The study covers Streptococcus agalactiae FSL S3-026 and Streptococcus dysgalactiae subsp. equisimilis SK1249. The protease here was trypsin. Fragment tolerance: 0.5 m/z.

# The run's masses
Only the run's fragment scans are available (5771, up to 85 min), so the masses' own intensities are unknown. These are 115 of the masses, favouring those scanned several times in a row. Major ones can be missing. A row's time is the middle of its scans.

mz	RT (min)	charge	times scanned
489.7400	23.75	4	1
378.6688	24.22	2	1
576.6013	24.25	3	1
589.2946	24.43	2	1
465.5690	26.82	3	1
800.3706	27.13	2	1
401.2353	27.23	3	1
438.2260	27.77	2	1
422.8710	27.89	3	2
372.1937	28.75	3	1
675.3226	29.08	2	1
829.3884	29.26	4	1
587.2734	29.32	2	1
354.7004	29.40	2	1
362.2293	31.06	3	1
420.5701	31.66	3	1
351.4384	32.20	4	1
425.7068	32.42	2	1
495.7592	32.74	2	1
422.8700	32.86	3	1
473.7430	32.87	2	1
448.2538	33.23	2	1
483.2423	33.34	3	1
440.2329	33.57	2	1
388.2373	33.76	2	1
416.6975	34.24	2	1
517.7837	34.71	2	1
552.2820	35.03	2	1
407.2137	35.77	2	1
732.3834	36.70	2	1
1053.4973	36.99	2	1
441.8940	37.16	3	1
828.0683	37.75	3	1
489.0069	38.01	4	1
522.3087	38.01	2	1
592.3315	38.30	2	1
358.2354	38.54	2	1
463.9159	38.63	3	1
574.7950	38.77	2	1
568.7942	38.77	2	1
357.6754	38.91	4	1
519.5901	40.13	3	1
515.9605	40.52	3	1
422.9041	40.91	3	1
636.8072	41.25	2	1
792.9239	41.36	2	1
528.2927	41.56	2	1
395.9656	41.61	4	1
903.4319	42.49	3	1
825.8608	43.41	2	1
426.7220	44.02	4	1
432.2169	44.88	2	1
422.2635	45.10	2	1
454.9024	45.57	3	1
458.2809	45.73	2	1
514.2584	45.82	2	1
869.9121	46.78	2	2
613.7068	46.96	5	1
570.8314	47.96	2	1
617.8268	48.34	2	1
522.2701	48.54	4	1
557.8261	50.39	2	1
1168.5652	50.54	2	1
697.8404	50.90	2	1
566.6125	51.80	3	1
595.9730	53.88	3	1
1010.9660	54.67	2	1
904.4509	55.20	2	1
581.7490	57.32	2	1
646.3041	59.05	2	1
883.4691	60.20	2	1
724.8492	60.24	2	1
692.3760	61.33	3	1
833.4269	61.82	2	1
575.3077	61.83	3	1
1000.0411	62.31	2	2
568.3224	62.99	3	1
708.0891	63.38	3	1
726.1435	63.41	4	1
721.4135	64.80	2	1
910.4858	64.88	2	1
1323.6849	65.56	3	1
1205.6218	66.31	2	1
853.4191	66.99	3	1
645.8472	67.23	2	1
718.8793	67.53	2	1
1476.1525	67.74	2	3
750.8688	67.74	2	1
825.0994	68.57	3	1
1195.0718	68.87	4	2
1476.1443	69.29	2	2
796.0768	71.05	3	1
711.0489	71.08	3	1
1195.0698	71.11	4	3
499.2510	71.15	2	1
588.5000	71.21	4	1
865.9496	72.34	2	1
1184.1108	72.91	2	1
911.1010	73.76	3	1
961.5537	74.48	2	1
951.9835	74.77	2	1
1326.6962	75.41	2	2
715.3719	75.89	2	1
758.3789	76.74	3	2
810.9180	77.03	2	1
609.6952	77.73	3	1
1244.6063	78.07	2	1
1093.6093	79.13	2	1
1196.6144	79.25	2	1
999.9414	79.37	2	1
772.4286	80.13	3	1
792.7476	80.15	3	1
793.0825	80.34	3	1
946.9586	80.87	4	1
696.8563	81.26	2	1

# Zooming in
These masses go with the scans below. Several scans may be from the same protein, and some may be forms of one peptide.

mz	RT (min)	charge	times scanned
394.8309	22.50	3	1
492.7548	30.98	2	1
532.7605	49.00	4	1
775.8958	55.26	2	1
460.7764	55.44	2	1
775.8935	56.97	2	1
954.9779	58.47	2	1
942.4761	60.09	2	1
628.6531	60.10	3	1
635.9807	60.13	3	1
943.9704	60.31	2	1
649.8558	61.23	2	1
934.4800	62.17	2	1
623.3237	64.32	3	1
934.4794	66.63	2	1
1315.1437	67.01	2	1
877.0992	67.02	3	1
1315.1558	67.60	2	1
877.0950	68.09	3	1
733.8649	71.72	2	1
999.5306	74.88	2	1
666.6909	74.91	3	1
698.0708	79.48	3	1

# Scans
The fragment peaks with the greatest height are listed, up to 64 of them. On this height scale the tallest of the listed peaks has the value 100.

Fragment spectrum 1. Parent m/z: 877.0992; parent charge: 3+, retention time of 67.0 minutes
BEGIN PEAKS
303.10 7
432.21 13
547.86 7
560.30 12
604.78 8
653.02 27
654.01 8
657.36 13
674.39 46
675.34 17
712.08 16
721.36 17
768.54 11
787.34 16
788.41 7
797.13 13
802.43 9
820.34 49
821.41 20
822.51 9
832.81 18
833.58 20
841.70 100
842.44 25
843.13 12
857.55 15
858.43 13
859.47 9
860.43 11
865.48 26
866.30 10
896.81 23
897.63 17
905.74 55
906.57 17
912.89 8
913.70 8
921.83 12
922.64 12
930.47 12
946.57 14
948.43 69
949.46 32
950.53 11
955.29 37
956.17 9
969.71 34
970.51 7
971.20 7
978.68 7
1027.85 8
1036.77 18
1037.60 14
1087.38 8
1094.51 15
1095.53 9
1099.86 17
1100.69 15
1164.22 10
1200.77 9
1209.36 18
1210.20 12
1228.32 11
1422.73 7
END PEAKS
Hits: {"VIDETYVQPDYVLGYSLNQEQR": 0.99}
Peak identities:
| m/z | ion |
|---|---|
| 303.10 | y2 |
| 432.21 | y3 |
| 547.86 | y9++ |
| 560.30 | y4 |
| 604.78 | y10++ |
| 674.39 | y5 |
| 675.34 | y5 13C |
| 712.08 | b12++ |
| 721.36 | b6 |
| 768.54 | b13++ |
| 787.34 | y6 |
| 788.41 | y6 13C |
| 797.13 | b14++ |
| 802.43 | b7-H2O |
| 820.34 | b7 |
| 821.41 | b7 13C |
| 841.70 | y14++ |
| 905.74 | y15++ |
| 912.89 | b16-H2O++ |
| 921.83 | b16++ |
| 930.47 | b8-H2O |
| 948.43 | b8 |
| 949.46 | b8 13C |
| 955.29 | y16++ |
| 969.71 | b17-H2O++ |
| 978.68 | b17++ |
| 1036.77 | y17++ |
| 1087.38 | y18++ |
| 1094.51 | y9 |
| 1095.53 | y9 13C |
| 1164.22 | b20++ |
| 1209.36 | y20++ |
| 1228.32 | b21++ |
| 1422.73 | b12 |

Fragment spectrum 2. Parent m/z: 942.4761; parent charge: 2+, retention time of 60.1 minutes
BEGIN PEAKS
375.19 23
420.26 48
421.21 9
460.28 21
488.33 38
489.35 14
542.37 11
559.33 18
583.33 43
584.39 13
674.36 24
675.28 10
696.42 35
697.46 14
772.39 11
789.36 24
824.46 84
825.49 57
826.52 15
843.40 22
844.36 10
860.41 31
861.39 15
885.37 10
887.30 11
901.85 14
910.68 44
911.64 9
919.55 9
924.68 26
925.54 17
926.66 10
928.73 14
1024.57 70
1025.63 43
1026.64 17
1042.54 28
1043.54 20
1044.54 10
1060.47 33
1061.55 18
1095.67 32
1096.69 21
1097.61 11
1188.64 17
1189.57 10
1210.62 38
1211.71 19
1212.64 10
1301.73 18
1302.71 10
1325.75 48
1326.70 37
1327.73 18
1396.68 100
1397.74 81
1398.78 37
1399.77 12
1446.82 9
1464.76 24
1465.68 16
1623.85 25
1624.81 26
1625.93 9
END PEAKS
Hits: {"IM(+15.99)NIADDASIQLYSSVK": 0.99}
Peak identities:
| m/z | ion |
|---|---|
| 375.19 | b3 |
| 420.26 | y4 |
| 421.21 | y4 13C |
| 460.28 | a4 |
| 488.33 | b4 |
| 489.35 | b4 13C |
| 542.37 | b5-NH3 |
| 559.33 | b5 |
| 583.33 | y5 |
| 584.39 | y5 13C |
| 674.36 | b6 |
| 675.28 | b6 13C |
| 696.42 | y6 |
| 697.46 | y6 13C |
| 772.39 | b7-NH3 |
| 789.36 | b7 |
| 824.46 | y7 |
| 825.49 | y7 13C |
| 843.40 | b8-NH3 |
| 844.36 | b8-NH3 13C |
| 860.41 | b8 |
| 861.39 | b8 13C |
| 919.55 | y8-H2O |
| 1024.57 | y9 |
| 1025.63 | y9 13C |
| 1042.54 | b10-H2O |
| 1060.47 | b10 |
| 1061.55 | b10 13C |
| 1095.67 | y10 |
| 1096.69 | y10 13C |
| 1188.64 | b11 |
| 1189.57 | b11 13C |
| 1210.62 | y11 |
| 1211.71 | y11 13C |
| 1301.73 | b12 |
| 1302.71 | b12 13C |
| 1325.75 | y12 |
| 1326.70 | y12 13C |
| 1396.68 | y13 |
| 1397.74 | y13 13C |
| 1464.76 | b13 |
| 1465.68 | b13 13C |
| 1623.85 | y15 |
| 1624.81 | y15 13C |

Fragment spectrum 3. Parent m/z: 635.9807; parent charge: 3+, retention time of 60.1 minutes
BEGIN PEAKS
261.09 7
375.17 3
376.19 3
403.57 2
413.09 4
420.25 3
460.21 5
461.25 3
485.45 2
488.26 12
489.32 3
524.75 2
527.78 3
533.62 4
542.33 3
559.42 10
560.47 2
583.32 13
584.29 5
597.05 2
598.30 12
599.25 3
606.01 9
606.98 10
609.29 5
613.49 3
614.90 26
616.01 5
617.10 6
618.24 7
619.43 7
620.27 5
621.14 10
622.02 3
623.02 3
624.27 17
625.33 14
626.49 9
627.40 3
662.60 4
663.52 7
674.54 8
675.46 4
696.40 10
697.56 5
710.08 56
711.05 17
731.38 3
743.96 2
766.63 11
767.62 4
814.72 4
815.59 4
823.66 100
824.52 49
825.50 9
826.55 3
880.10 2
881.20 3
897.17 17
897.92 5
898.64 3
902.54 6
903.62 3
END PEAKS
Against scan 2, the neutral mass is about 21.98 Da heavier. Recurring here: scan 2's b3, b4, b5, y4, y5 and y6.
Hits: {"IM(+15.99)NIADDASIQLYSSVK plus a sodium ion in place of a proton (+21.982 Da), site not determined": 0.90}
Peak identities:
| m/z | ion |
|---|---|
| 261.09 | b2 |
| 375.17 | b3 |
| 420.25 | y4 |
| 488.26 | b4 |
| 489.32 | b4 13C |
| 559.42 | b5 |
| 560.47 | b5 13C |
| 583.32 | y5 |
| 584.29 | y5 13C |
| 606.01 | y11++ or b11++ |
| 674.54 | y12++ |
| 696.40 | y6 |
| 697.56 | y6 13C |
| 710.08 | y13++ |
| 766.63 | y14++ |
| 823.66 | y15++ |
| 897.17 | y16++ |

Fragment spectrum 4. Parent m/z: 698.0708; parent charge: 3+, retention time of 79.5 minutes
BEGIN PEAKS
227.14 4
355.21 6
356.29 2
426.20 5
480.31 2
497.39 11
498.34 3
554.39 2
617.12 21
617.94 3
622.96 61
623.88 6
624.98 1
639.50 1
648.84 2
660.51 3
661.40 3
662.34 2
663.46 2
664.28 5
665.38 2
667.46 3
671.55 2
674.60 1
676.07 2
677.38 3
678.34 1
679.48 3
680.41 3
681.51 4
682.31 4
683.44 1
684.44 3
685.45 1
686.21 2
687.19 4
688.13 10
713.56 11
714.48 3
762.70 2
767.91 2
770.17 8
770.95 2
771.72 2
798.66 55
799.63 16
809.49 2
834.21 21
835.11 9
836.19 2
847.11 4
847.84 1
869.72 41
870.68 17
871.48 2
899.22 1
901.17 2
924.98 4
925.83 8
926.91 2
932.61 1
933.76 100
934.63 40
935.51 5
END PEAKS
Hits: {"LIQAAGIEFDLAFTSVLKR": 0.90}
Peak identities:
| m/z | ion |
|---|---|
| 227.14 | b2 |
| 355.21 | b3 |
| 356.29 | b3 13C |
| 426.20 | b4 |
| 497.39 | b5 or y4-H2O |
| 554.39 | b6 |
| 622.96 | y17+++ |
| 648.84 | y11++ |
| 667.46 | b7 |
| 713.56 | y12++ |
| 770.17 | y13++ |
| 798.66 | y14++ |
| 834.21 | y15++ |
| 869.72 | y16++ |
| 933.76 | y17++ |

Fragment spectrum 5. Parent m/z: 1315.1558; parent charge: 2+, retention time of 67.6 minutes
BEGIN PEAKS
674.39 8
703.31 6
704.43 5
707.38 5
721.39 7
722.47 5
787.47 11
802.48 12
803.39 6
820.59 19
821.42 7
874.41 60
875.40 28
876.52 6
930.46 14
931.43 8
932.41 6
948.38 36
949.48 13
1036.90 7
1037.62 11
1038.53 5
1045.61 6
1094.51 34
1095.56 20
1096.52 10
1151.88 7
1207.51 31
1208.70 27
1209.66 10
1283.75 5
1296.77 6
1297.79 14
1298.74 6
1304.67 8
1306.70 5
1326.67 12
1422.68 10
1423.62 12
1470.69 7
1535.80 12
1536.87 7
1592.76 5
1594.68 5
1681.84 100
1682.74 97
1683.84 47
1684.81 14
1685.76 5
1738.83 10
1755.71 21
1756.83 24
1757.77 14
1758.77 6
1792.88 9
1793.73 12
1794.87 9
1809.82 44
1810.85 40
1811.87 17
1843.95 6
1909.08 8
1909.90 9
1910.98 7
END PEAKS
Same neutral mass as scan 1, in a different charge state. The peaks in common include that scan's b6, b7, b8, b12, y5, y6 and y9.
Hits: {"VIDETYVQPDYVLGYSLNQEQR": 0.90}
Peak identities:
| m/z | ion |
|---|---|
| 674.39 | y5 |
| 703.31 | b6-H2O |
| 721.39 | b6 |
| 787.47 | y6 |
| 802.48 | b7-H2O |
| 803.39 | b7-H2O 13C |
| 820.59 | b7 |
| 821.42 | b7 13C |
| 874.41 | y7 |
| 875.40 | y7 13C |
| 930.46 | b8-H2O |
| 948.38 | b8 |
| 949.48 | b8 13C |
| 1037.62 | y8 |
| 1038.53 | y8 13C |
| 1045.61 | b9 |
| 1094.51 | y9 |
| 1095.56 | y9 13C |
| 1207.51 | y10 |
| 1208.70 | y10 13C |
| 1422.68 | b12 |
| 1535.80 | b13 |
| 1536.87 | b13 13C |
| 1592.76 | b14 |
| 1681.84 | y14 |
| 1682.74 | y14 13C |
| 1738.83 | b15-NH3 |
| 1755.71 | b15 |
| 1756.83 | b15 13C |
| 1792.88 | y15-NH3 |
| 1793.73 | y15-NH3 13C |
| 1809.82 | y15 |
| 1810.85 | y15 13C |
| 1909.08 | y16 |
| 1909.90 | y16 13C |

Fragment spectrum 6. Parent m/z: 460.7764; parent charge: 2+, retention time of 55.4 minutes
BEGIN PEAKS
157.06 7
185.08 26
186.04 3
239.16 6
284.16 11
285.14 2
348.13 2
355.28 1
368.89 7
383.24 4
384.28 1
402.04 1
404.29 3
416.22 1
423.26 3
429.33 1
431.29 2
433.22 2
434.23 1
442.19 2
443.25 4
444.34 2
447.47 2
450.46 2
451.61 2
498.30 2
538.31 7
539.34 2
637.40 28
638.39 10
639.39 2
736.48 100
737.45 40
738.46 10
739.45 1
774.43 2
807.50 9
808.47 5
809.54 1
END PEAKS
Hits: {"IAVVDYLK": 0.99}
Peak identities:
| m/z | ion |
|---|---|
| 157.06 | a2 |
| 185.08 | b2 |
| 284.16 | b3 |
| 368.89 | y6++ |
| 383.24 | b4 |
| 384.28 | b4 13C |
| 404.29 | y7++ |
| 423.26 | y3 |
| 498.30 | b5 |
| 538.31 | y4 |
| 539.34 | y4 13C |
| 637.40 | y5 |
| 638.39 | y5 13C |
| 736.48 | y6 |
| 737.45 | y6 13C |
| 774.43 | b7 |
| 807.50 | y7 |
| 808.47 | y7 13C |

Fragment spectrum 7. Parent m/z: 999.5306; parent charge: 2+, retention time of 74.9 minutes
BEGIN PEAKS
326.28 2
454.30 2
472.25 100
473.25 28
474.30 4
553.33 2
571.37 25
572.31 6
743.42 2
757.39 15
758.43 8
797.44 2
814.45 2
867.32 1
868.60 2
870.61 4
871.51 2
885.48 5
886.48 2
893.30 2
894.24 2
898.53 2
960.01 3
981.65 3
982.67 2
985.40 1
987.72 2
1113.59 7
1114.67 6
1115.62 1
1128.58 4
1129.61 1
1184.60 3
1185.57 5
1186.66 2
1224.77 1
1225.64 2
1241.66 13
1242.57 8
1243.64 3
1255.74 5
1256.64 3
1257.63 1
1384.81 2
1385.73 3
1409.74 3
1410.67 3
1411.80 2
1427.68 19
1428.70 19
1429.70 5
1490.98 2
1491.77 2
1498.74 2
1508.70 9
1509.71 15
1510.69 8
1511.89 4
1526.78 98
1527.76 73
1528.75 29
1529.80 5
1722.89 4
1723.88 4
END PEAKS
Hits: {"TTNLALEAADQLWVPVEK": 0.99}
Peak identities:
| m/z | ion |
|---|---|
| 454.30 | y4-H2O |
| 472.25 | y4 |
| 571.37 | y5 |
| 572.31 | y5 13C |
| 743.42 | b7 |
| 757.39 | y6 |
| 758.43 | y6 13C |
| 797.44 | b8-NH3 |
| 814.45 | b8 |
| 870.61 | y7 |
| 871.51 | y7 13C |
| 885.48 | b9 |
| 886.48 | b9 13C |
| 981.65 | y8-NH3 |
| 982.67 | y8-NH3 13C |
| 1113.59 | y9 |
| 1128.58 | b11 |
| 1129.61 | b11 13C |
| 1184.60 | y10 |
| 1241.66 | b12 |
| 1242.57 | b12 13C |
| 1255.74 | y11 |
| 1256.64 | y11 13C |
| 1384.81 | y12 |
| 1409.74 | b13-H2O |
| 1410.67 | b13-NH3 |
| 1411.80 | b13-NH3 13C |
| 1427.68 | b13 |
| 1428.70 | b13 13C |
| 1508.70 | b14-H2O |
| 1509.71 | b14-NH3 |
| 1510.69 | b14-NH3 13C |
| 1526.78 | b14 |
| 1527.76 | b14 13C |
| 1722.89 | b16 |
| 1723.88 | b16 13C |

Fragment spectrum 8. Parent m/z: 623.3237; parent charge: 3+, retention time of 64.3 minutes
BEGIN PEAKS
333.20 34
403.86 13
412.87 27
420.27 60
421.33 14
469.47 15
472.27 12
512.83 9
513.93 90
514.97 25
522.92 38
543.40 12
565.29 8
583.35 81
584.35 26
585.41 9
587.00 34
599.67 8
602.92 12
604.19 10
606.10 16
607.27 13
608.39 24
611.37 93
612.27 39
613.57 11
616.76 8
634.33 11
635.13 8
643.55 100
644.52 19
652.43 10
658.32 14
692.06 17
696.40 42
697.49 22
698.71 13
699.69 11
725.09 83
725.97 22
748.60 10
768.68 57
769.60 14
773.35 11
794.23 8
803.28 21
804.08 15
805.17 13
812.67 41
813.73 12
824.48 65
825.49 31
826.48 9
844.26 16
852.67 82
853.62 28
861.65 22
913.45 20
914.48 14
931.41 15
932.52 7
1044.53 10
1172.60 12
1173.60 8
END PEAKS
Relative to scan 2, the neutral mass is about 15.99 Da lighter. Recurring here: that scan's y4, y5, y6 and y7. Shifted by that mass: that scan's b4 to 472.27, b5 to 543.40, b6 to 658.32, b7 to 773.35, b10 to 1044.53.
Hits: {"IMNIADDASIQLYSSVK": 0.99}
Peak identities:
| m/z | ion |
|---|---|
| 333.20 | y3 |
| 412.87 | y7++ |
| 420.27 | y4 |
| 421.33 | y4 13C |
| 469.47 | y8++ |
| 472.27 | b4 |
| 512.83 | y9++ |
| 513.93 | b10-H2O++ |
| 522.92 | b10++ |
| 543.40 | b5 |
| 565.29 | y5-H2O |
| 583.35 | y5 |
| 584.35 | y5 13C |
| 587.00 | b11++ |
| 606.10 | y11++ |
| 634.33 | b12-H2O++ |
| 643.55 | b12++ |
| 658.32 | b6 |
| 696.40 | y6 |
| 697.49 | y6 13C |
| 725.09 | b13++ |
| 768.68 | b14++ |
| 773.35 | b7 |
| 812.67 | y15++ |
| 824.48 | y7 |
| 825.49 | y7 13C |
| 852.67 | b16-H2O++ |
| 861.65 | b16++ |
| 913.45 | b9-H2O |
| 914.48 | b9-H2O 13C |
| 931.41 | b9 |
| 932.52 | b9 13C |
| 1044.53 | b10 |
| 1172.60 | b11 |
| 1173.60 | b11 13C |

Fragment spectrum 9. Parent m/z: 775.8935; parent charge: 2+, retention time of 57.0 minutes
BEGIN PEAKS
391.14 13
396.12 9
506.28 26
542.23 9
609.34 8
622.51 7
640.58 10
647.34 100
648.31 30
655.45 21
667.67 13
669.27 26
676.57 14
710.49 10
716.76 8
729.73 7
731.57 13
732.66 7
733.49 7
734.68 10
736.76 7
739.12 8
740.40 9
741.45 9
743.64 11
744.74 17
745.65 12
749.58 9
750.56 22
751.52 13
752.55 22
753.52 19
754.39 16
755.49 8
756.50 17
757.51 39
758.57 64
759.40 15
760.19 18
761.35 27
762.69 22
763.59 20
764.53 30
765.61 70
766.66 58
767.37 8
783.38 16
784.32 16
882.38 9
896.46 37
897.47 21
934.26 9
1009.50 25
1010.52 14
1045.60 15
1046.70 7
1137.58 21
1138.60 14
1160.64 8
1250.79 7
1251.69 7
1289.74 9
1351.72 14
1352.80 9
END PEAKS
Hits: {"AQTLQLLNYDESR": 0.99}
Peak identities:
| m/z | ion |
|---|---|
| 391.14 | y3 |
| 506.28 | y4 |
| 542.23 | b5 |
| 655.45 | b6 |
| 669.27 | y5 |
| 676.57 | y11++ |
| 750.56 | b7-H2O |
| 783.38 | y6 |
| 896.46 | y7 |
| 897.47 | y7 13C |
| 1009.50 | y8 |
| 1010.52 | y8 13C |
| 1045.60 | b9 |
| 1046.70 | b9 13C |
| 1137.58 | y9 |
| 1138.60 | y9 13C |
| 1160.64 | b10 |
| 1250.79 | y10 |
| 1251.69 | y10 13C |
| 1289.74 | b11 |
| 1351.72 | y11 |
| 1352.80 | y11 13C |

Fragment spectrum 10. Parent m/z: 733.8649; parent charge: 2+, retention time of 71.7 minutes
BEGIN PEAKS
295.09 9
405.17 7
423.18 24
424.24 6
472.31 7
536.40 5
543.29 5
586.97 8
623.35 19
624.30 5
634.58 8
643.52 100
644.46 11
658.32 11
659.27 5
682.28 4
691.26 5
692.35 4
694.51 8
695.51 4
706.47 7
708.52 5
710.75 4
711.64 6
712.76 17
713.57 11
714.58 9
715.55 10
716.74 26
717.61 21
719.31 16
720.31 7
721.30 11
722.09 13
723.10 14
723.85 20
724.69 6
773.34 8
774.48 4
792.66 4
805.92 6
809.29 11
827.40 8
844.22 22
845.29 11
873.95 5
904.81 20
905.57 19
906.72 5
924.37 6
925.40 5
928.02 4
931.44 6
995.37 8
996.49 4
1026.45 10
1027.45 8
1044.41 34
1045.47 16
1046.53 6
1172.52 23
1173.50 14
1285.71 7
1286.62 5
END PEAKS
Relative to scan 8, this peptide measures about 401.23 Da lighter. Recurring here: scan 8's b4, b5, b6, b7, b9, b10 and b11. Shifted by that mass: scan 8's y6 to 295.09 (y2 here), y7 to 423.18 (y3 here).
Hits: {"IMNIADDASIQLY": 0.99}
Peak identities:
| m/z | ion |
|---|---|
| 295.09 | y2 |
| 405.17 | y3-H2O |
| 423.18 | y3 |
| 424.24 | y3 13C |
| 472.31 | b4 |
| 536.40 | y4 |
| 543.29 | b5 |
| 623.35 | y5 |
| 624.30 | y5 13C |
| 658.32 | b6 |
| 659.27 | b6 13C |
| 773.34 | b7 |
| 774.48 | b7 13C |
| 809.29 | y7 |
| 827.40 | b8-NH3 |
| 844.22 | b8 |
| 845.29 | b8 13C |
| 924.37 | y8 |
| 931.44 | b9 |
| 995.37 | y9 |
| 996.49 | y9 13C |
| 1026.45 | b10-H2O |
| 1044.41 | b10 |
| 1045.47 | b10 13C |
| 1172.52 | b11 |
| 1173.50 | b11 13C |
| 1285.71 | b12 |
| 1286.62 | b12 13C |

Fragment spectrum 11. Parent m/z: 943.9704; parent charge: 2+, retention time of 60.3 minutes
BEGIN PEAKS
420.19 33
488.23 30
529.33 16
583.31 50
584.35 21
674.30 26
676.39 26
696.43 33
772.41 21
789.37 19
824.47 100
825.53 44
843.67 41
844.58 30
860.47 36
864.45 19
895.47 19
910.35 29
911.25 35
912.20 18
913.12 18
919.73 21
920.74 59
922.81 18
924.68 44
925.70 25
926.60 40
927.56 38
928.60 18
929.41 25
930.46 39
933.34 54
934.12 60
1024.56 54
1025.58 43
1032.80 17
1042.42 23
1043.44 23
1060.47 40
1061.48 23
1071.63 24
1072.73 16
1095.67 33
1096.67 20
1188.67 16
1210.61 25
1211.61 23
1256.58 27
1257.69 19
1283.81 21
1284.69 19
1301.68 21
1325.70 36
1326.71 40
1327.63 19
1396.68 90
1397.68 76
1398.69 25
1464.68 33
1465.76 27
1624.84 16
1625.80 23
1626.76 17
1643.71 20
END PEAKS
Hits: {"IM(+15.99)NIADDASIQLYSSVK selected as M+3": 0.85, "IM(+15.99)NIADDASIQ(+0.98)LYSSVK selected as M+2": 0.05}
Either deamidation, or the instrument picked a heavier isotope.
Peak identities (best match):
| m/z | ion |
|---|---|
| 420.19 | y4 |
| 488.23 | b4 |
| 583.31 | y5 |
| 584.35 | y5 13C |
| 674.30 | b6 |
| 696.43 | y6 |
| 772.41 | b7-NH3 |
| 789.37 | b7 |
| 824.47 | y7 |
| 825.53 | y7 13C |
| 860.47 | b8 |
| 929.41 | b9-H2O |
| 933.34 | parent-H2O++ |
| 1024.56 | y9 |
| 1025.58 | y9 13C |
| 1042.42 | b10-H2O |
| 1060.47 | b10 |
| 1061.48 | b10 13C |
| 1095.67 | y10 |
| 1096.67 | y10 13C |
| 1188.67 | b11 |
| 1210.61 | y11 |
| 1211.61 | y11 13C |
| 1301.68 | b12 |
| 1325.70 | y12 |
| 1396.68 | y13 |
| 1397.68 | y13 13C |
| 1464.68 | b13 |
| 1465.76 | b13 13C |

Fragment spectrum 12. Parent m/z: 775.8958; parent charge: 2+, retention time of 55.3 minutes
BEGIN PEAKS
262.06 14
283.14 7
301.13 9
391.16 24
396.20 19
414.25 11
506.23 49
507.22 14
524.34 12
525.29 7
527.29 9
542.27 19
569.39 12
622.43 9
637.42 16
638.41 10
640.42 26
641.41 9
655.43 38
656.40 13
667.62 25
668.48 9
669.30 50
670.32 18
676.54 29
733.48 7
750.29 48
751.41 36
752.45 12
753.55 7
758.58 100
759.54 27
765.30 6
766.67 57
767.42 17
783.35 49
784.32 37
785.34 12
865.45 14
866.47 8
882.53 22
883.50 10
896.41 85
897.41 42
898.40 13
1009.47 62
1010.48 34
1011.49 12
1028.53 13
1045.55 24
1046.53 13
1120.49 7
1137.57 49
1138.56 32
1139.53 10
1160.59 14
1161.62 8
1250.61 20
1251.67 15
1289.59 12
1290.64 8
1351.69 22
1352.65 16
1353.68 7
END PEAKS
Same precursor as scan 9, but 2 min earlier. The peaks in common include that scan's y5, y6, y7, y8, y9, y10, y11 and y11++.
Hits: {"AQTLQLLNYDESR": 0.99}
Peak identities:
| m/z | ion |
|---|---|
| 262.06 | y2 |
| 283.14 | b3-H2O |
| 301.13 | b3 |
| 391.16 | y3 |
| 396.20 | b4-H2O |
| 414.25 | b4 |
| 506.23 | y4 |
| 507.22 | y4 13C |
| 524.34 | b5-H2O |
| 542.27 | b5 |
| 569.39 | y9++ |
| 637.42 | b6-H2O |
| 655.43 | b6 |
| 656.40 | b6 13C |
| 669.30 | y5 |
| 670.32 | y5 13C |
| 676.54 | y11++ |
| 765.30 | y6-H2O |
| 766.67 | parent-H2O++ |
| 783.35 | y6 |
| 865.45 | b8-NH3 |
| 866.47 | b8-NH3 13C |
| 882.53 | b8 |
| 883.50 | b8 13C |
| 896.41 | y7 |
| 897.41 | y7 13C |
| 1009.47 | y8 |
| 1010.48 | y8 13C |
| 1028.53 | b9-NH3 |
| 1045.55 | b9 |
| 1046.53 | b9 13C |
| 1120.49 | y9-NH3 |
| 1137.57 | y9 |
| 1138.56 | y9 13C |
| 1160.59 | b10 |
| 1161.62 | b10 13C |
| 1250.61 | y10 |
| 1251.67 | y10 13C |
| 1289.59 | b11 |
| 1290.64 | b11 13C |
| 1351.69 | y11 |
| 1352.65 | y11 13C |

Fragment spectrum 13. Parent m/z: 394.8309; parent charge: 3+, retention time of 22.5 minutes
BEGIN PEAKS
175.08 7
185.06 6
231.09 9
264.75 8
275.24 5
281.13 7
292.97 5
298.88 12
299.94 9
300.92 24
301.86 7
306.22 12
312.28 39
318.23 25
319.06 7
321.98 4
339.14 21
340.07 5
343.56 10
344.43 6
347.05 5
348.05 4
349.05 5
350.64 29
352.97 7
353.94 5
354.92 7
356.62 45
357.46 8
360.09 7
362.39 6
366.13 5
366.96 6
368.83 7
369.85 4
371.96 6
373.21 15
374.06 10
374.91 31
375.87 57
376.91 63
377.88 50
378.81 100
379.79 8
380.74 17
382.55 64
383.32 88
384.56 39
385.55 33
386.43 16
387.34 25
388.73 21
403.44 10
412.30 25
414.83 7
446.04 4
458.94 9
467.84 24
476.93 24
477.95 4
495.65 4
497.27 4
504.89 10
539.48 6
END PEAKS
Hits: {"DDEHSAHTDR": 0.98}
Peak identities:
| m/z | ion |
|---|---|
| 175.08 | y1 |
| 231.09 | b2 |
| 343.56 | y6++ |
| 356.62 | y9+++ |
| 360.09 | b3 |
| 373.21 | y3-H2O |
| 412.30 | y7++ |
| 476.93 | y8++ |
| 497.27 | b4 |
| 504.89 | b9++ |

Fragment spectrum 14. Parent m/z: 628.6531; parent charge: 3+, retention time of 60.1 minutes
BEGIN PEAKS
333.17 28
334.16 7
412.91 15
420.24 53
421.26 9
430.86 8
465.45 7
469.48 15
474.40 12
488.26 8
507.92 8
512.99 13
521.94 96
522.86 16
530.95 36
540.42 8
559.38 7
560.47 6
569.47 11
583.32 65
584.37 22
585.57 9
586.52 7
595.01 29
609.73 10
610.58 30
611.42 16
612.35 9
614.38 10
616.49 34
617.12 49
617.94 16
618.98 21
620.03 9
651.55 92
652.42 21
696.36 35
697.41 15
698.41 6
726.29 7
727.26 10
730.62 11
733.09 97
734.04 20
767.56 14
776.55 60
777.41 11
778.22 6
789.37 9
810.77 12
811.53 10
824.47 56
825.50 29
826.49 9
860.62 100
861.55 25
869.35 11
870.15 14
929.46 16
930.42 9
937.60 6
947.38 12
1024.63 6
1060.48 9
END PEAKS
Same neutral mass as scan 2, in a different charge state and at about the same time. Shared peaks include scan 2's b5, b7, b10, y4, y5, y6, y7 and y9.
Hits: {"IM(+15.99)NIADDASIQLYSSVK": 0.99}
Peak identities:
| m/z | ion |
|---|---|
| 333.17 | y3 |
| 412.91 | y7++ |
| 420.24 | y4 |
| 421.26 | y4 13C |
| 430.86 | b8++ |
| 465.45 | b9-H2O++ |
| 469.48 | y8++ |
| 474.40 | b9++ |
| 488.26 | b4 |
| 512.99 | y9++ |
| 521.94 | b10-H2O++ |
| 530.95 | b10++ |
| 559.38 | b5 |
| 583.32 | y5 |
| 584.37 | y5 13C |
| 595.01 | b11++ |
| 651.55 | b12++ |
| 696.36 | y6 |
| 697.41 | y6 13C |
| 733.09 | b13++ |
| 767.56 | b14-H2O++ |
| 776.55 | b14++ |
| 789.37 | b7 |
| 824.47 | y7 |
| 825.50 | y7 13C |
| 860.62 | b16-H2O++ |
| 869.35 | b16++ |
| 937.60 | y8 |
| 947.38 | b9 |
| 1024.63 | y9 |
| 1060.48 | b10 |

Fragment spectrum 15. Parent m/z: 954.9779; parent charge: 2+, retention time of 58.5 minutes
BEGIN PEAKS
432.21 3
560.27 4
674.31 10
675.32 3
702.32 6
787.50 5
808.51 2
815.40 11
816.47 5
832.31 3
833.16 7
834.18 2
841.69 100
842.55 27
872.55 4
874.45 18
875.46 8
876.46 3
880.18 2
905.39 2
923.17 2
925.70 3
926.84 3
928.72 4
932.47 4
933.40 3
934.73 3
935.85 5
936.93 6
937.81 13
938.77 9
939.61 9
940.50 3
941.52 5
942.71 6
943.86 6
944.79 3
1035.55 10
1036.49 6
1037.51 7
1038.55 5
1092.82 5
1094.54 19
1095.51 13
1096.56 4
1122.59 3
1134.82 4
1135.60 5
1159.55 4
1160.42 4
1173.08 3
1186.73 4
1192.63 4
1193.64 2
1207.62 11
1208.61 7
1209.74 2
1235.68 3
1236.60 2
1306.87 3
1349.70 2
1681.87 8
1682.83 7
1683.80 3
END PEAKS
Relative to scan 1, the neutral mass is about 720.33 Da lighter. The peaks in common include scan 1's y3, y4, y5, y9 and y14++. Shifted by that mass: scan 1's b12 to 702.32 (b6 here).
Hits: {"VQPDYVLGYSLNQEQR": 0.99}
Peak identities:
| m/z | ion |
|---|---|
| 432.21 | y3 |
| 560.27 | y4 |
| 674.31 | y5 |
| 675.32 | y5 13C |
| 702.32 | b6 |
| 815.40 | b7 |
| 816.47 | b7 13C |
| 841.69 | y14++ |
| 872.55 | b8 |
| 874.45 | y7 |
| 875.46 | y7 13C |
| 1035.55 | b9 |
| 1036.49 | b9 13C |
| 1037.51 | y8 |
| 1038.55 | y8 13C |
| 1094.54 | y9 |
| 1095.51 | y9 13C |
| 1122.59 | b10 |
| 1207.62 | y10 |
| 1208.61 | y10 13C |
| 1235.68 | b11 |
| 1236.60 | b11 13C |
| 1349.70 | b12 |
| 1681.87 | y14 |
| 1682.83 | y14 13C |

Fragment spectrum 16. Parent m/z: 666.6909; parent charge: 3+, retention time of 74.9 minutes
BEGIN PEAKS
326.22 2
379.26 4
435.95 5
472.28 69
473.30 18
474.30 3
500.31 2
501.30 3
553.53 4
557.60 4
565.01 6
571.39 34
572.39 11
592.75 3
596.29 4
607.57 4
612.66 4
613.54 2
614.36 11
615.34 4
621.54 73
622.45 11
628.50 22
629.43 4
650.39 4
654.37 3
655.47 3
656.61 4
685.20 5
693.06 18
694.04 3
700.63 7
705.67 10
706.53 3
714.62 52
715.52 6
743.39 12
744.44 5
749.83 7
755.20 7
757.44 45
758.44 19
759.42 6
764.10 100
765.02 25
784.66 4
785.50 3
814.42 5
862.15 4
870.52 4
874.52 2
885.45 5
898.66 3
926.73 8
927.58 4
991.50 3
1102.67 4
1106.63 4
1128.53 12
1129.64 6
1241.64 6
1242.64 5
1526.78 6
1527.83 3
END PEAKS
The same neutral mass as scan 7, at another charge and at about the same time. Shared peaks include scan 7's b9, b11, b12, b14, y4, y5, y6 and y7.
Hits: {"TTNLALEAADQLWVPVEK": 0.99}
Peak identities:
| m/z | ion |
|---|---|
| 379.26 | y6++ |
| 435.95 | y7++ |
| 472.28 | y4 |
| 501.30 | b5 |
| 565.01 | b11++ |
| 571.39 | y5 |
| 572.39 | y5 13C |
| 592.75 | y10++ |
| 596.29 | b6-H2O |
| 614.36 | b6 |
| 615.34 | b6 13C |
| 621.54 | b12++ |
| 628.50 | y11++ |
| 693.06 | y12++ |
| 705.67 | b13-H2O++ |
| 714.62 | b13++ |
| 743.39 | b7 |
| 744.44 | b7 13C |
| 757.44 | y6 |
| 758.44 | y6 13C |
| 764.10 | b14++ |
| 814.42 | b8 |
| 862.15 | b16++ |
| 870.52 | y7 |
| 885.45 | b9 |
| 898.66 | y16++ |
| 926.73 | b17++ |
| 1128.53 | b11 |
| 1129.64 | b11 13C |
| 1241.64 | b12 |
| 1242.64 | b12 13C |
| 1526.78 | b14 |
| 1527.83 | b14 13C |

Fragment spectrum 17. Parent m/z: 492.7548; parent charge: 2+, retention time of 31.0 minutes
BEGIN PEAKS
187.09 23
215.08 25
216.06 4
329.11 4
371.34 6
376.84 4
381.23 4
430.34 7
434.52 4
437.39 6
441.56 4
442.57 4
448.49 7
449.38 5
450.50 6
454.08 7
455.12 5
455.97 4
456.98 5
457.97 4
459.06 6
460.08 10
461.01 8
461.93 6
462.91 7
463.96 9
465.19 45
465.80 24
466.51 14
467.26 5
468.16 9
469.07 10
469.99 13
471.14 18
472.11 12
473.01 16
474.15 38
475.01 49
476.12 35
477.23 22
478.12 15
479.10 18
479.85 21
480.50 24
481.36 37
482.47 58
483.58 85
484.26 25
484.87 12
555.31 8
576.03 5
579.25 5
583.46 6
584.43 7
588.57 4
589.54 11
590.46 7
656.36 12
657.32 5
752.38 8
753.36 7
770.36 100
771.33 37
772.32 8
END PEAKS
Hits: {"TLNTSSYAK": 0.99}
Peak identities:
| m/z | ion |
|---|---|
| 187.09 | a2 |
| 215.08 | b2 |
| 329.11 | b3 |
| 381.23 | y3 |
| 430.34 | b4 |
| 468.16 | y4 |
| 483.58 | parent-H2O++ |
| 555.31 | y5 |
| 656.36 | y6 |
| 657.32 | y6 13C |
| 752.38 | y7-H2O |
| 770.36 | y7 |
| 771.33 | y7 13C |

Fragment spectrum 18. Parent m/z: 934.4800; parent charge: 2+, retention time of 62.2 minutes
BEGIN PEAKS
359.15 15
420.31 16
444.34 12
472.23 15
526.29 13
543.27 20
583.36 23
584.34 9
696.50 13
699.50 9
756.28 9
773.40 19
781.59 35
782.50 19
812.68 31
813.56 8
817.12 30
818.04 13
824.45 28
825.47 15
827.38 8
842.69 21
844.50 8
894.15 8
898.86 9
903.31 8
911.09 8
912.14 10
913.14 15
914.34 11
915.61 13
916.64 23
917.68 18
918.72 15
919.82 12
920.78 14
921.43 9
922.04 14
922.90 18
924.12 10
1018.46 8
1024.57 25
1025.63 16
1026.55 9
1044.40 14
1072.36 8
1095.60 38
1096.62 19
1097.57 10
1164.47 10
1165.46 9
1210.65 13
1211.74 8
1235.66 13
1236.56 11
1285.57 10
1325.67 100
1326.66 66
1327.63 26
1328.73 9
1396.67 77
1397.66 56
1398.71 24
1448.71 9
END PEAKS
Same neutral mass as scan 8, in a different charge state, but 2 min earlier. Recurring here: scan 8's b5, b7, b10, y4, y5, y6, y7 and y15++.
Hits: {"IMNIADDASIQLYSSVK": 0.99}
Peak identities:
| m/z | ion |
|---|---|
| 359.15 | b3 |
| 420.31 | y4 |
| 444.34 | a4 |
| 472.23 | b4 |
| 526.29 | b5-NH3 |
| 543.27 | b5 |
| 583.36 | y5 |
| 584.34 | y5 13C |
| 696.50 | y6 |
| 756.28 | b7-NH3 |
| 773.40 | b7 |
| 812.68 | y15++ |
| 824.45 | y7 |
| 825.47 | y7 13C |
| 827.38 | b8-NH3 |
| 844.50 | b8 |
| 903.31 | a9 |
| 1024.57 | y9 |
| 1025.63 | y9 13C |
| 1044.40 | b10 |
| 1095.60 | y10 |
| 1096.62 | y10 13C |
| 1210.65 | y11 |
| 1211.74 | y11 13C |
| 1285.57 | b12 |
| 1325.67 | y12 |
| 1326.66 | y12 13C |
| 1396.67 | y13 |
| 1397.66 | y13 13C |
| 1448.71 | b13 |

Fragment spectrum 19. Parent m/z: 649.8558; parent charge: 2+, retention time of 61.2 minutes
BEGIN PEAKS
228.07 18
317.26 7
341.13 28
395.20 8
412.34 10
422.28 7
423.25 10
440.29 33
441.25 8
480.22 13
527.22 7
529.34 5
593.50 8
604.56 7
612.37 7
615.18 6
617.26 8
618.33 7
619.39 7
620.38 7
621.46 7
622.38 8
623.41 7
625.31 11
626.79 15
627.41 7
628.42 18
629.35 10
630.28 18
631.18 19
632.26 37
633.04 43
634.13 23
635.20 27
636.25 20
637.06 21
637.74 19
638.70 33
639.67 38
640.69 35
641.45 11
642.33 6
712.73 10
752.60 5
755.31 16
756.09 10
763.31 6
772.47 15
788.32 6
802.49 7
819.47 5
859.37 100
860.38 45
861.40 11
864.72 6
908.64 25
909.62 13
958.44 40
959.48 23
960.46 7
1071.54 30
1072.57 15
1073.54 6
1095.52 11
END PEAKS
Hits: {"LNLVSEYYLGK": 0.99}
Peak identities:
| m/z | ion |
|---|---|
| 228.07 | b2 |
| 317.26 | y3 |
| 341.13 | b3 |
| 412.34 | a4 |
| 422.28 | b4-H2O |
| 423.25 | b4-NH3 |
| 440.29 | b4 |
| 441.25 | b4 13C |
| 480.22 | y4 |
| 593.50 | y10++ |
| 625.31 | y5-H2O |
| 755.31 | y6-NH3 |
| 772.47 | y6 |
| 802.49 | b7-NH3 |
| 819.47 | b7 |
| 859.37 | y7 |
| 860.38 | y7 13C |
| 958.44 | y8 |
| 959.48 | y8 13C |
| 1071.54 | y9 |
| 1072.57 | y9 13C |
| 1095.52 | b9 |

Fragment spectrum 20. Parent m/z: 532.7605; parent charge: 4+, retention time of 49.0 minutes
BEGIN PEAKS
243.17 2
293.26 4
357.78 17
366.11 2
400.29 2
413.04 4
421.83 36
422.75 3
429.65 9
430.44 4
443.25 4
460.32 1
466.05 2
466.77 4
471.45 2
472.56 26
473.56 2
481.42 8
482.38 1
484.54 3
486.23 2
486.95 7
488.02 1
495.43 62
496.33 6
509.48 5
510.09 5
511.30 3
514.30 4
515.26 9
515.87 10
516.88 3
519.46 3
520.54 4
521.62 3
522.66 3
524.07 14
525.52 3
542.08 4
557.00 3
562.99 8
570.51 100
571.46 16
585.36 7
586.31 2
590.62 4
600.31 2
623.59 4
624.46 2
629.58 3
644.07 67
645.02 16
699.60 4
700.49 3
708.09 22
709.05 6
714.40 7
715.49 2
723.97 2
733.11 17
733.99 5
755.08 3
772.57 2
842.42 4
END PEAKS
Hits: {"NKAEAAEQFGDEQVHIWR": 0.99}
Peak identities:
| m/z | ion |
|---|---|
| 243.17 | b2 |
| 357.78 | b7++ |
| 421.83 | b8++ |
| 429.65 | y10+++ |
| 443.25 | b4 |
| 472.56 | y11+++ |
| 495.43 | b9++ |
| 514.30 | b5 |
| 524.07 | b10++ |
| 570.51 | y9++ |
| 585.36 | b6 |
| 586.31 | b6 13C |
| 644.07 | y10++ |
| 708.09 | y11++ |
| 714.40 | b7 |
| 715.49 | b7 13C |
| 772.57 | y12++ |
| 842.42 | b8 |

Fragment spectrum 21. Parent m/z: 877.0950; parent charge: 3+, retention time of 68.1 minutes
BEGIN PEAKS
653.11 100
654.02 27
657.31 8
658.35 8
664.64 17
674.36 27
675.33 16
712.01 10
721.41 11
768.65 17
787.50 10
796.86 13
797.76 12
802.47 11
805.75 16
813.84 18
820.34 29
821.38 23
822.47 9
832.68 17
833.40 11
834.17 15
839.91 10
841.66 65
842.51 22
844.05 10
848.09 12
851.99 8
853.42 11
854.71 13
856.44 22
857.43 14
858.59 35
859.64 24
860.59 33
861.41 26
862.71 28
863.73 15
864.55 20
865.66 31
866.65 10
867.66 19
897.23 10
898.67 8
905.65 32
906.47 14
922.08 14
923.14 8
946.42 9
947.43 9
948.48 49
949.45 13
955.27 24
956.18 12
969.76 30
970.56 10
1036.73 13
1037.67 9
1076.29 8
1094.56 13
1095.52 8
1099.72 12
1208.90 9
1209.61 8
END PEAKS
Same precursor as scan 1. Recurring here: that scan's b16++, y5, y6, y9, y14++, y15++, y16++ and y17++.
Hits: {"VIDETYVQPDYVLGYSLNQEQR": 0.90}
Peak identities:
| m/z | ion |
|---|---|
| 657.31 | y5-NH3 |
| 674.36 | y5 |
| 712.01 | b12++ |
| 721.41 | b6 |
| 768.65 | b13++ |
| 787.50 | y6 |
| 796.86 | b14++ |
| 820.34 | b7 |
| 841.66 | y14++ |
| 856.44 | y7-H2O |
| 857.43 | y7-H2O 13C |
| 905.65 | y15++ |
| 922.08 | b16++ |
| 948.48 | b8 |
| 949.45 | b8 13C |
| 955.27 | y16++ |
| 969.76 | b17-H2O++ |
| 1036.73 | y17++ |
| 1094.56 | y9 |
| 1095.52 | y9 13C |
| 1099.72 | b19++ |

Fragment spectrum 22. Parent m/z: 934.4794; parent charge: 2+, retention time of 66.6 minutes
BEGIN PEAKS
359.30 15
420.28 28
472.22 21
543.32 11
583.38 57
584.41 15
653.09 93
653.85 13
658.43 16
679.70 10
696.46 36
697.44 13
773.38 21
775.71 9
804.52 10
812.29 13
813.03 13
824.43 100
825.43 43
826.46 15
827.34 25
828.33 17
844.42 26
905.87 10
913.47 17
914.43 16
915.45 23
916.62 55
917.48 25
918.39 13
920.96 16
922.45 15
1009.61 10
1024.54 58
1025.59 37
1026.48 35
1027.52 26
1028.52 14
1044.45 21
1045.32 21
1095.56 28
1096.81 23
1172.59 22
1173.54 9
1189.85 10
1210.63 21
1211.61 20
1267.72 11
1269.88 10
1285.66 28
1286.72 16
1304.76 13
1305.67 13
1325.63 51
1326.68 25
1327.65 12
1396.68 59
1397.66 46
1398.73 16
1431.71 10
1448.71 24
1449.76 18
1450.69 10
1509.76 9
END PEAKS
Same precursor as scan 18, but 4 min later. Recurring here: that scan's y5, y6, y7, y9, y10, y11, y12 and y13.
Hits: {"IMNIADDASIQLYSSVK": 0.99}
Peak identities:
| m/z | ion |
|---|---|
| 359.30 | b3 |
| 420.28 | y4 |
| 472.22 | b4 |
| 543.32 | b5 |
| 583.38 | y5 |
| 584.41 | y5 13C |
| 658.43 | b6 |
| 696.46 | y6 |
| 697.44 | y6 13C |
| 773.38 | b7 |
| 824.43 | y7 |
| 825.43 | y7 13C |
| 827.34 | b8-NH3 |
| 828.33 | b8-NH3 13C |
| 844.42 | b8 |
| 913.47 | b9-H2O |
| 1024.54 | y9 |
| 1025.59 | y9 13C |
| 1044.45 | b10 |
| 1095.56 | y10 |
| 1172.59 | b11 |
| 1173.54 | b11 13C |
| 1210.63 | y11 |
| 1211.61 | y11 13C |
| 1267.72 | b12-H2O |
| 1285.66 | b12 |
| 1286.72 | b12 13C |
| 1325.63 | y12 |
| 1326.68 | y12 13C |
| 1396.68 | y13 |
| 1397.66 | y13 13C |
| 1431.71 | b13-NH3 |
| 1448.71 | b13 |
| 1449.76 | b13 13C |
| 1509.76 | y14 |

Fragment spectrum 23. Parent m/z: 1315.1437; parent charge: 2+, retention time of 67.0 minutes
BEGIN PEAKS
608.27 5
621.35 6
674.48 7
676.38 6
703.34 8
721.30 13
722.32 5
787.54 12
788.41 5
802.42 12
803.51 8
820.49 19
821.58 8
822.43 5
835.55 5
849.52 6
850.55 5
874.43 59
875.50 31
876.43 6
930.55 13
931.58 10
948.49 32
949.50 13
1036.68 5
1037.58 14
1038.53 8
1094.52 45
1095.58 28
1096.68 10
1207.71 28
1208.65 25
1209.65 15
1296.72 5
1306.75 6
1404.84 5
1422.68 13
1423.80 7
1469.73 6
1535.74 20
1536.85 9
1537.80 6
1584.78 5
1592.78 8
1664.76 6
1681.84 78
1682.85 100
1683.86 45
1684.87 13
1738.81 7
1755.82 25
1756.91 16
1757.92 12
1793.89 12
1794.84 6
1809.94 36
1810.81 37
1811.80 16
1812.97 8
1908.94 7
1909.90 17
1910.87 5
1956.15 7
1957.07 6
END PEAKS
Same neutral mass as scan 1, in a different charge state and at about the same time. Shared peaks include scan 1's b6, b7, b8, b12, y5, y6, y9 and y17++.
Hits: {"VIDETYVQPDYVLGYSLNQEQR": 0.99}
Peak identities:
| m/z | ion |
|---|---|
| 674.48 | y5 |
| 703.34 | b6-H2O |
| 721.30 | b6 |
| 722.32 | b6 13C |
| 787.54 | y6 |
| 788.41 | y6 13C |
| 802.42 | b7-H2O |
| 803.51 | b7-H2O 13C |
| 820.49 | b7 |
| 821.58 | b7 13C |
| 874.43 | y7 |
| 875.50 | y7 13C |
| 930.55 | b8-H2O |
| 948.49 | b8 |
| 949.50 | b8 13C |
| 1036.68 | y17++ |
| 1037.58 | y8 |
| 1038.53 | y8 13C |
| 1094.52 | y9 |
| 1095.58 | y9 13C |
| 1207.71 | y10 |
| 1208.65 | y10 13C |
| 1422.68 | b12 |
| 1423.80 | b12 13C |
| 1469.73 | y12 |
| 1535.74 | b13 |
| 1536.85 | b13 13C |
| 1584.78 | y13 |
| 1592.78 | b14 |
| 1664.76 | y14-NH3 |
| 1681.84 | y14 |
| 1682.85 | y14 13C |
| 1738.81 | b15-NH3 |
| 1755.82 | b15 |
| 1756.91 | b15 13C |
| 1809.94 | y15 |
| 1810.81 | y15 13C |
| 1908.94 | y16 |
| 1956.15 | b17 |
| 1957.07 | b17 13C |

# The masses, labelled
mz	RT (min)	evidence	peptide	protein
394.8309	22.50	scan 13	DDEHSAHTDR	gpmA
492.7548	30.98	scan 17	TLNTSSYAK	DUF1002 domain-containing protein (A0A0E1EMR7)
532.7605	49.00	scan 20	NKAEAAEQFGDEQVHIWR	gpmA
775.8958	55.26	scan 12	AQTLQLLNYDESR	DUF1002 domain-containing protein (A0A0E1EMR7)
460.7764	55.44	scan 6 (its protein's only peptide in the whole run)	IAVVDYLK	lacB2 (rests on one peptide)
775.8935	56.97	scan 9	AQTLQLLNYDESR	DUF1002 domain-containing protein (A0A0E1EMR7)
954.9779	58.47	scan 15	VQPDYVLGYSLNQEQR	DUF1002 domain-containing protein (A0A0E1EMR7)
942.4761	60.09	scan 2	IM(+15.99)NIADDASIQLYSSVK	DUF1002 domain-containing protein (A0A0E1EMR7)
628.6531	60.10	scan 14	IM(+15.99)NIADDASIQLYSSVK	DUF1002 domain-containing protein (A0A0E1EMR7)
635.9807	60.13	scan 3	IM(+15.99)NIADDASIQLYSSVK, carrying a sodium ion in place of a proton (+21.982 Da) at an undetermined site	DUF1002 domain-containing protein (A0A0E1EMR7)
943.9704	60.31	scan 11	IM(+15.99)NIADDASIQLYSSVK selected as M+3	DUF1002 domain-containing protein (A0A0E1EMR7)
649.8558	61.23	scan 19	LNLVSEYYLGK	gpmA
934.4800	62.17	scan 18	IMNIADDASIQLYSSVK	DUF1002 domain-containing protein (A0A0E1EMR7)
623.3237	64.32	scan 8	IMNIADDASIQLYSSVK	DUF1002 domain-containing protein (A0A0E1EMR7)
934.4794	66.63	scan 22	IMNIADDASIQLYSSVK	DUF1002 domain-containing protein (A0A0E1EMR7)
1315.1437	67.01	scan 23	VIDETYVQPDYVLGYSLNQEQR	DUF1002 domain-containing protein (A0A0E1EMR7)
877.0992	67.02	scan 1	VIDETYVQPDYVLGYSLNQEQR	DUF1002 domain-containing protein (A0A0E1EMR7)
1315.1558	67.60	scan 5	VIDETYVQPDYVLGYSLNQEQR	DUF1002 domain-containing protein (A0A0E1EMR7)
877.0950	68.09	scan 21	VIDETYVQPDYVLGYSLNQEQR	DUF1002 domain-containing protein (A0A0E1EMR7)
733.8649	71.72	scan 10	IMNIADDASIQLY	DUF1002 domain-containing protein (A0A0E1EMR7)
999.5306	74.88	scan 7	TTNLALEAADQLWVPVEK	gpmA
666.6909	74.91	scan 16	TTNLALEAADQLWVPVEK	gpmA
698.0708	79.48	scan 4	LIQAAGIEFDLAFTSVLKR	gpmA

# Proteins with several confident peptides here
- Scans 1, 2, 3, 5, 8, 9, 10, 11, 12, 14, 15, 17, 18, 21, 22 and 23: 6 peptides of DUF1002 domain-containing protein (AX245_09200, A0A0E1EMR7). These scans cover residues 31-65 and 71-96 of its 320 residues.
- Scans 4, 7, 13, 16, 19 and 20: 5 peptides of 2,3-bisphosphoglycerate-dependent phosphoglycerate mutase (gpmA, Q8E643). These scans cover residues 42-60, 64-81, 97-114, 127-136 and 220-230 of its 230 residues.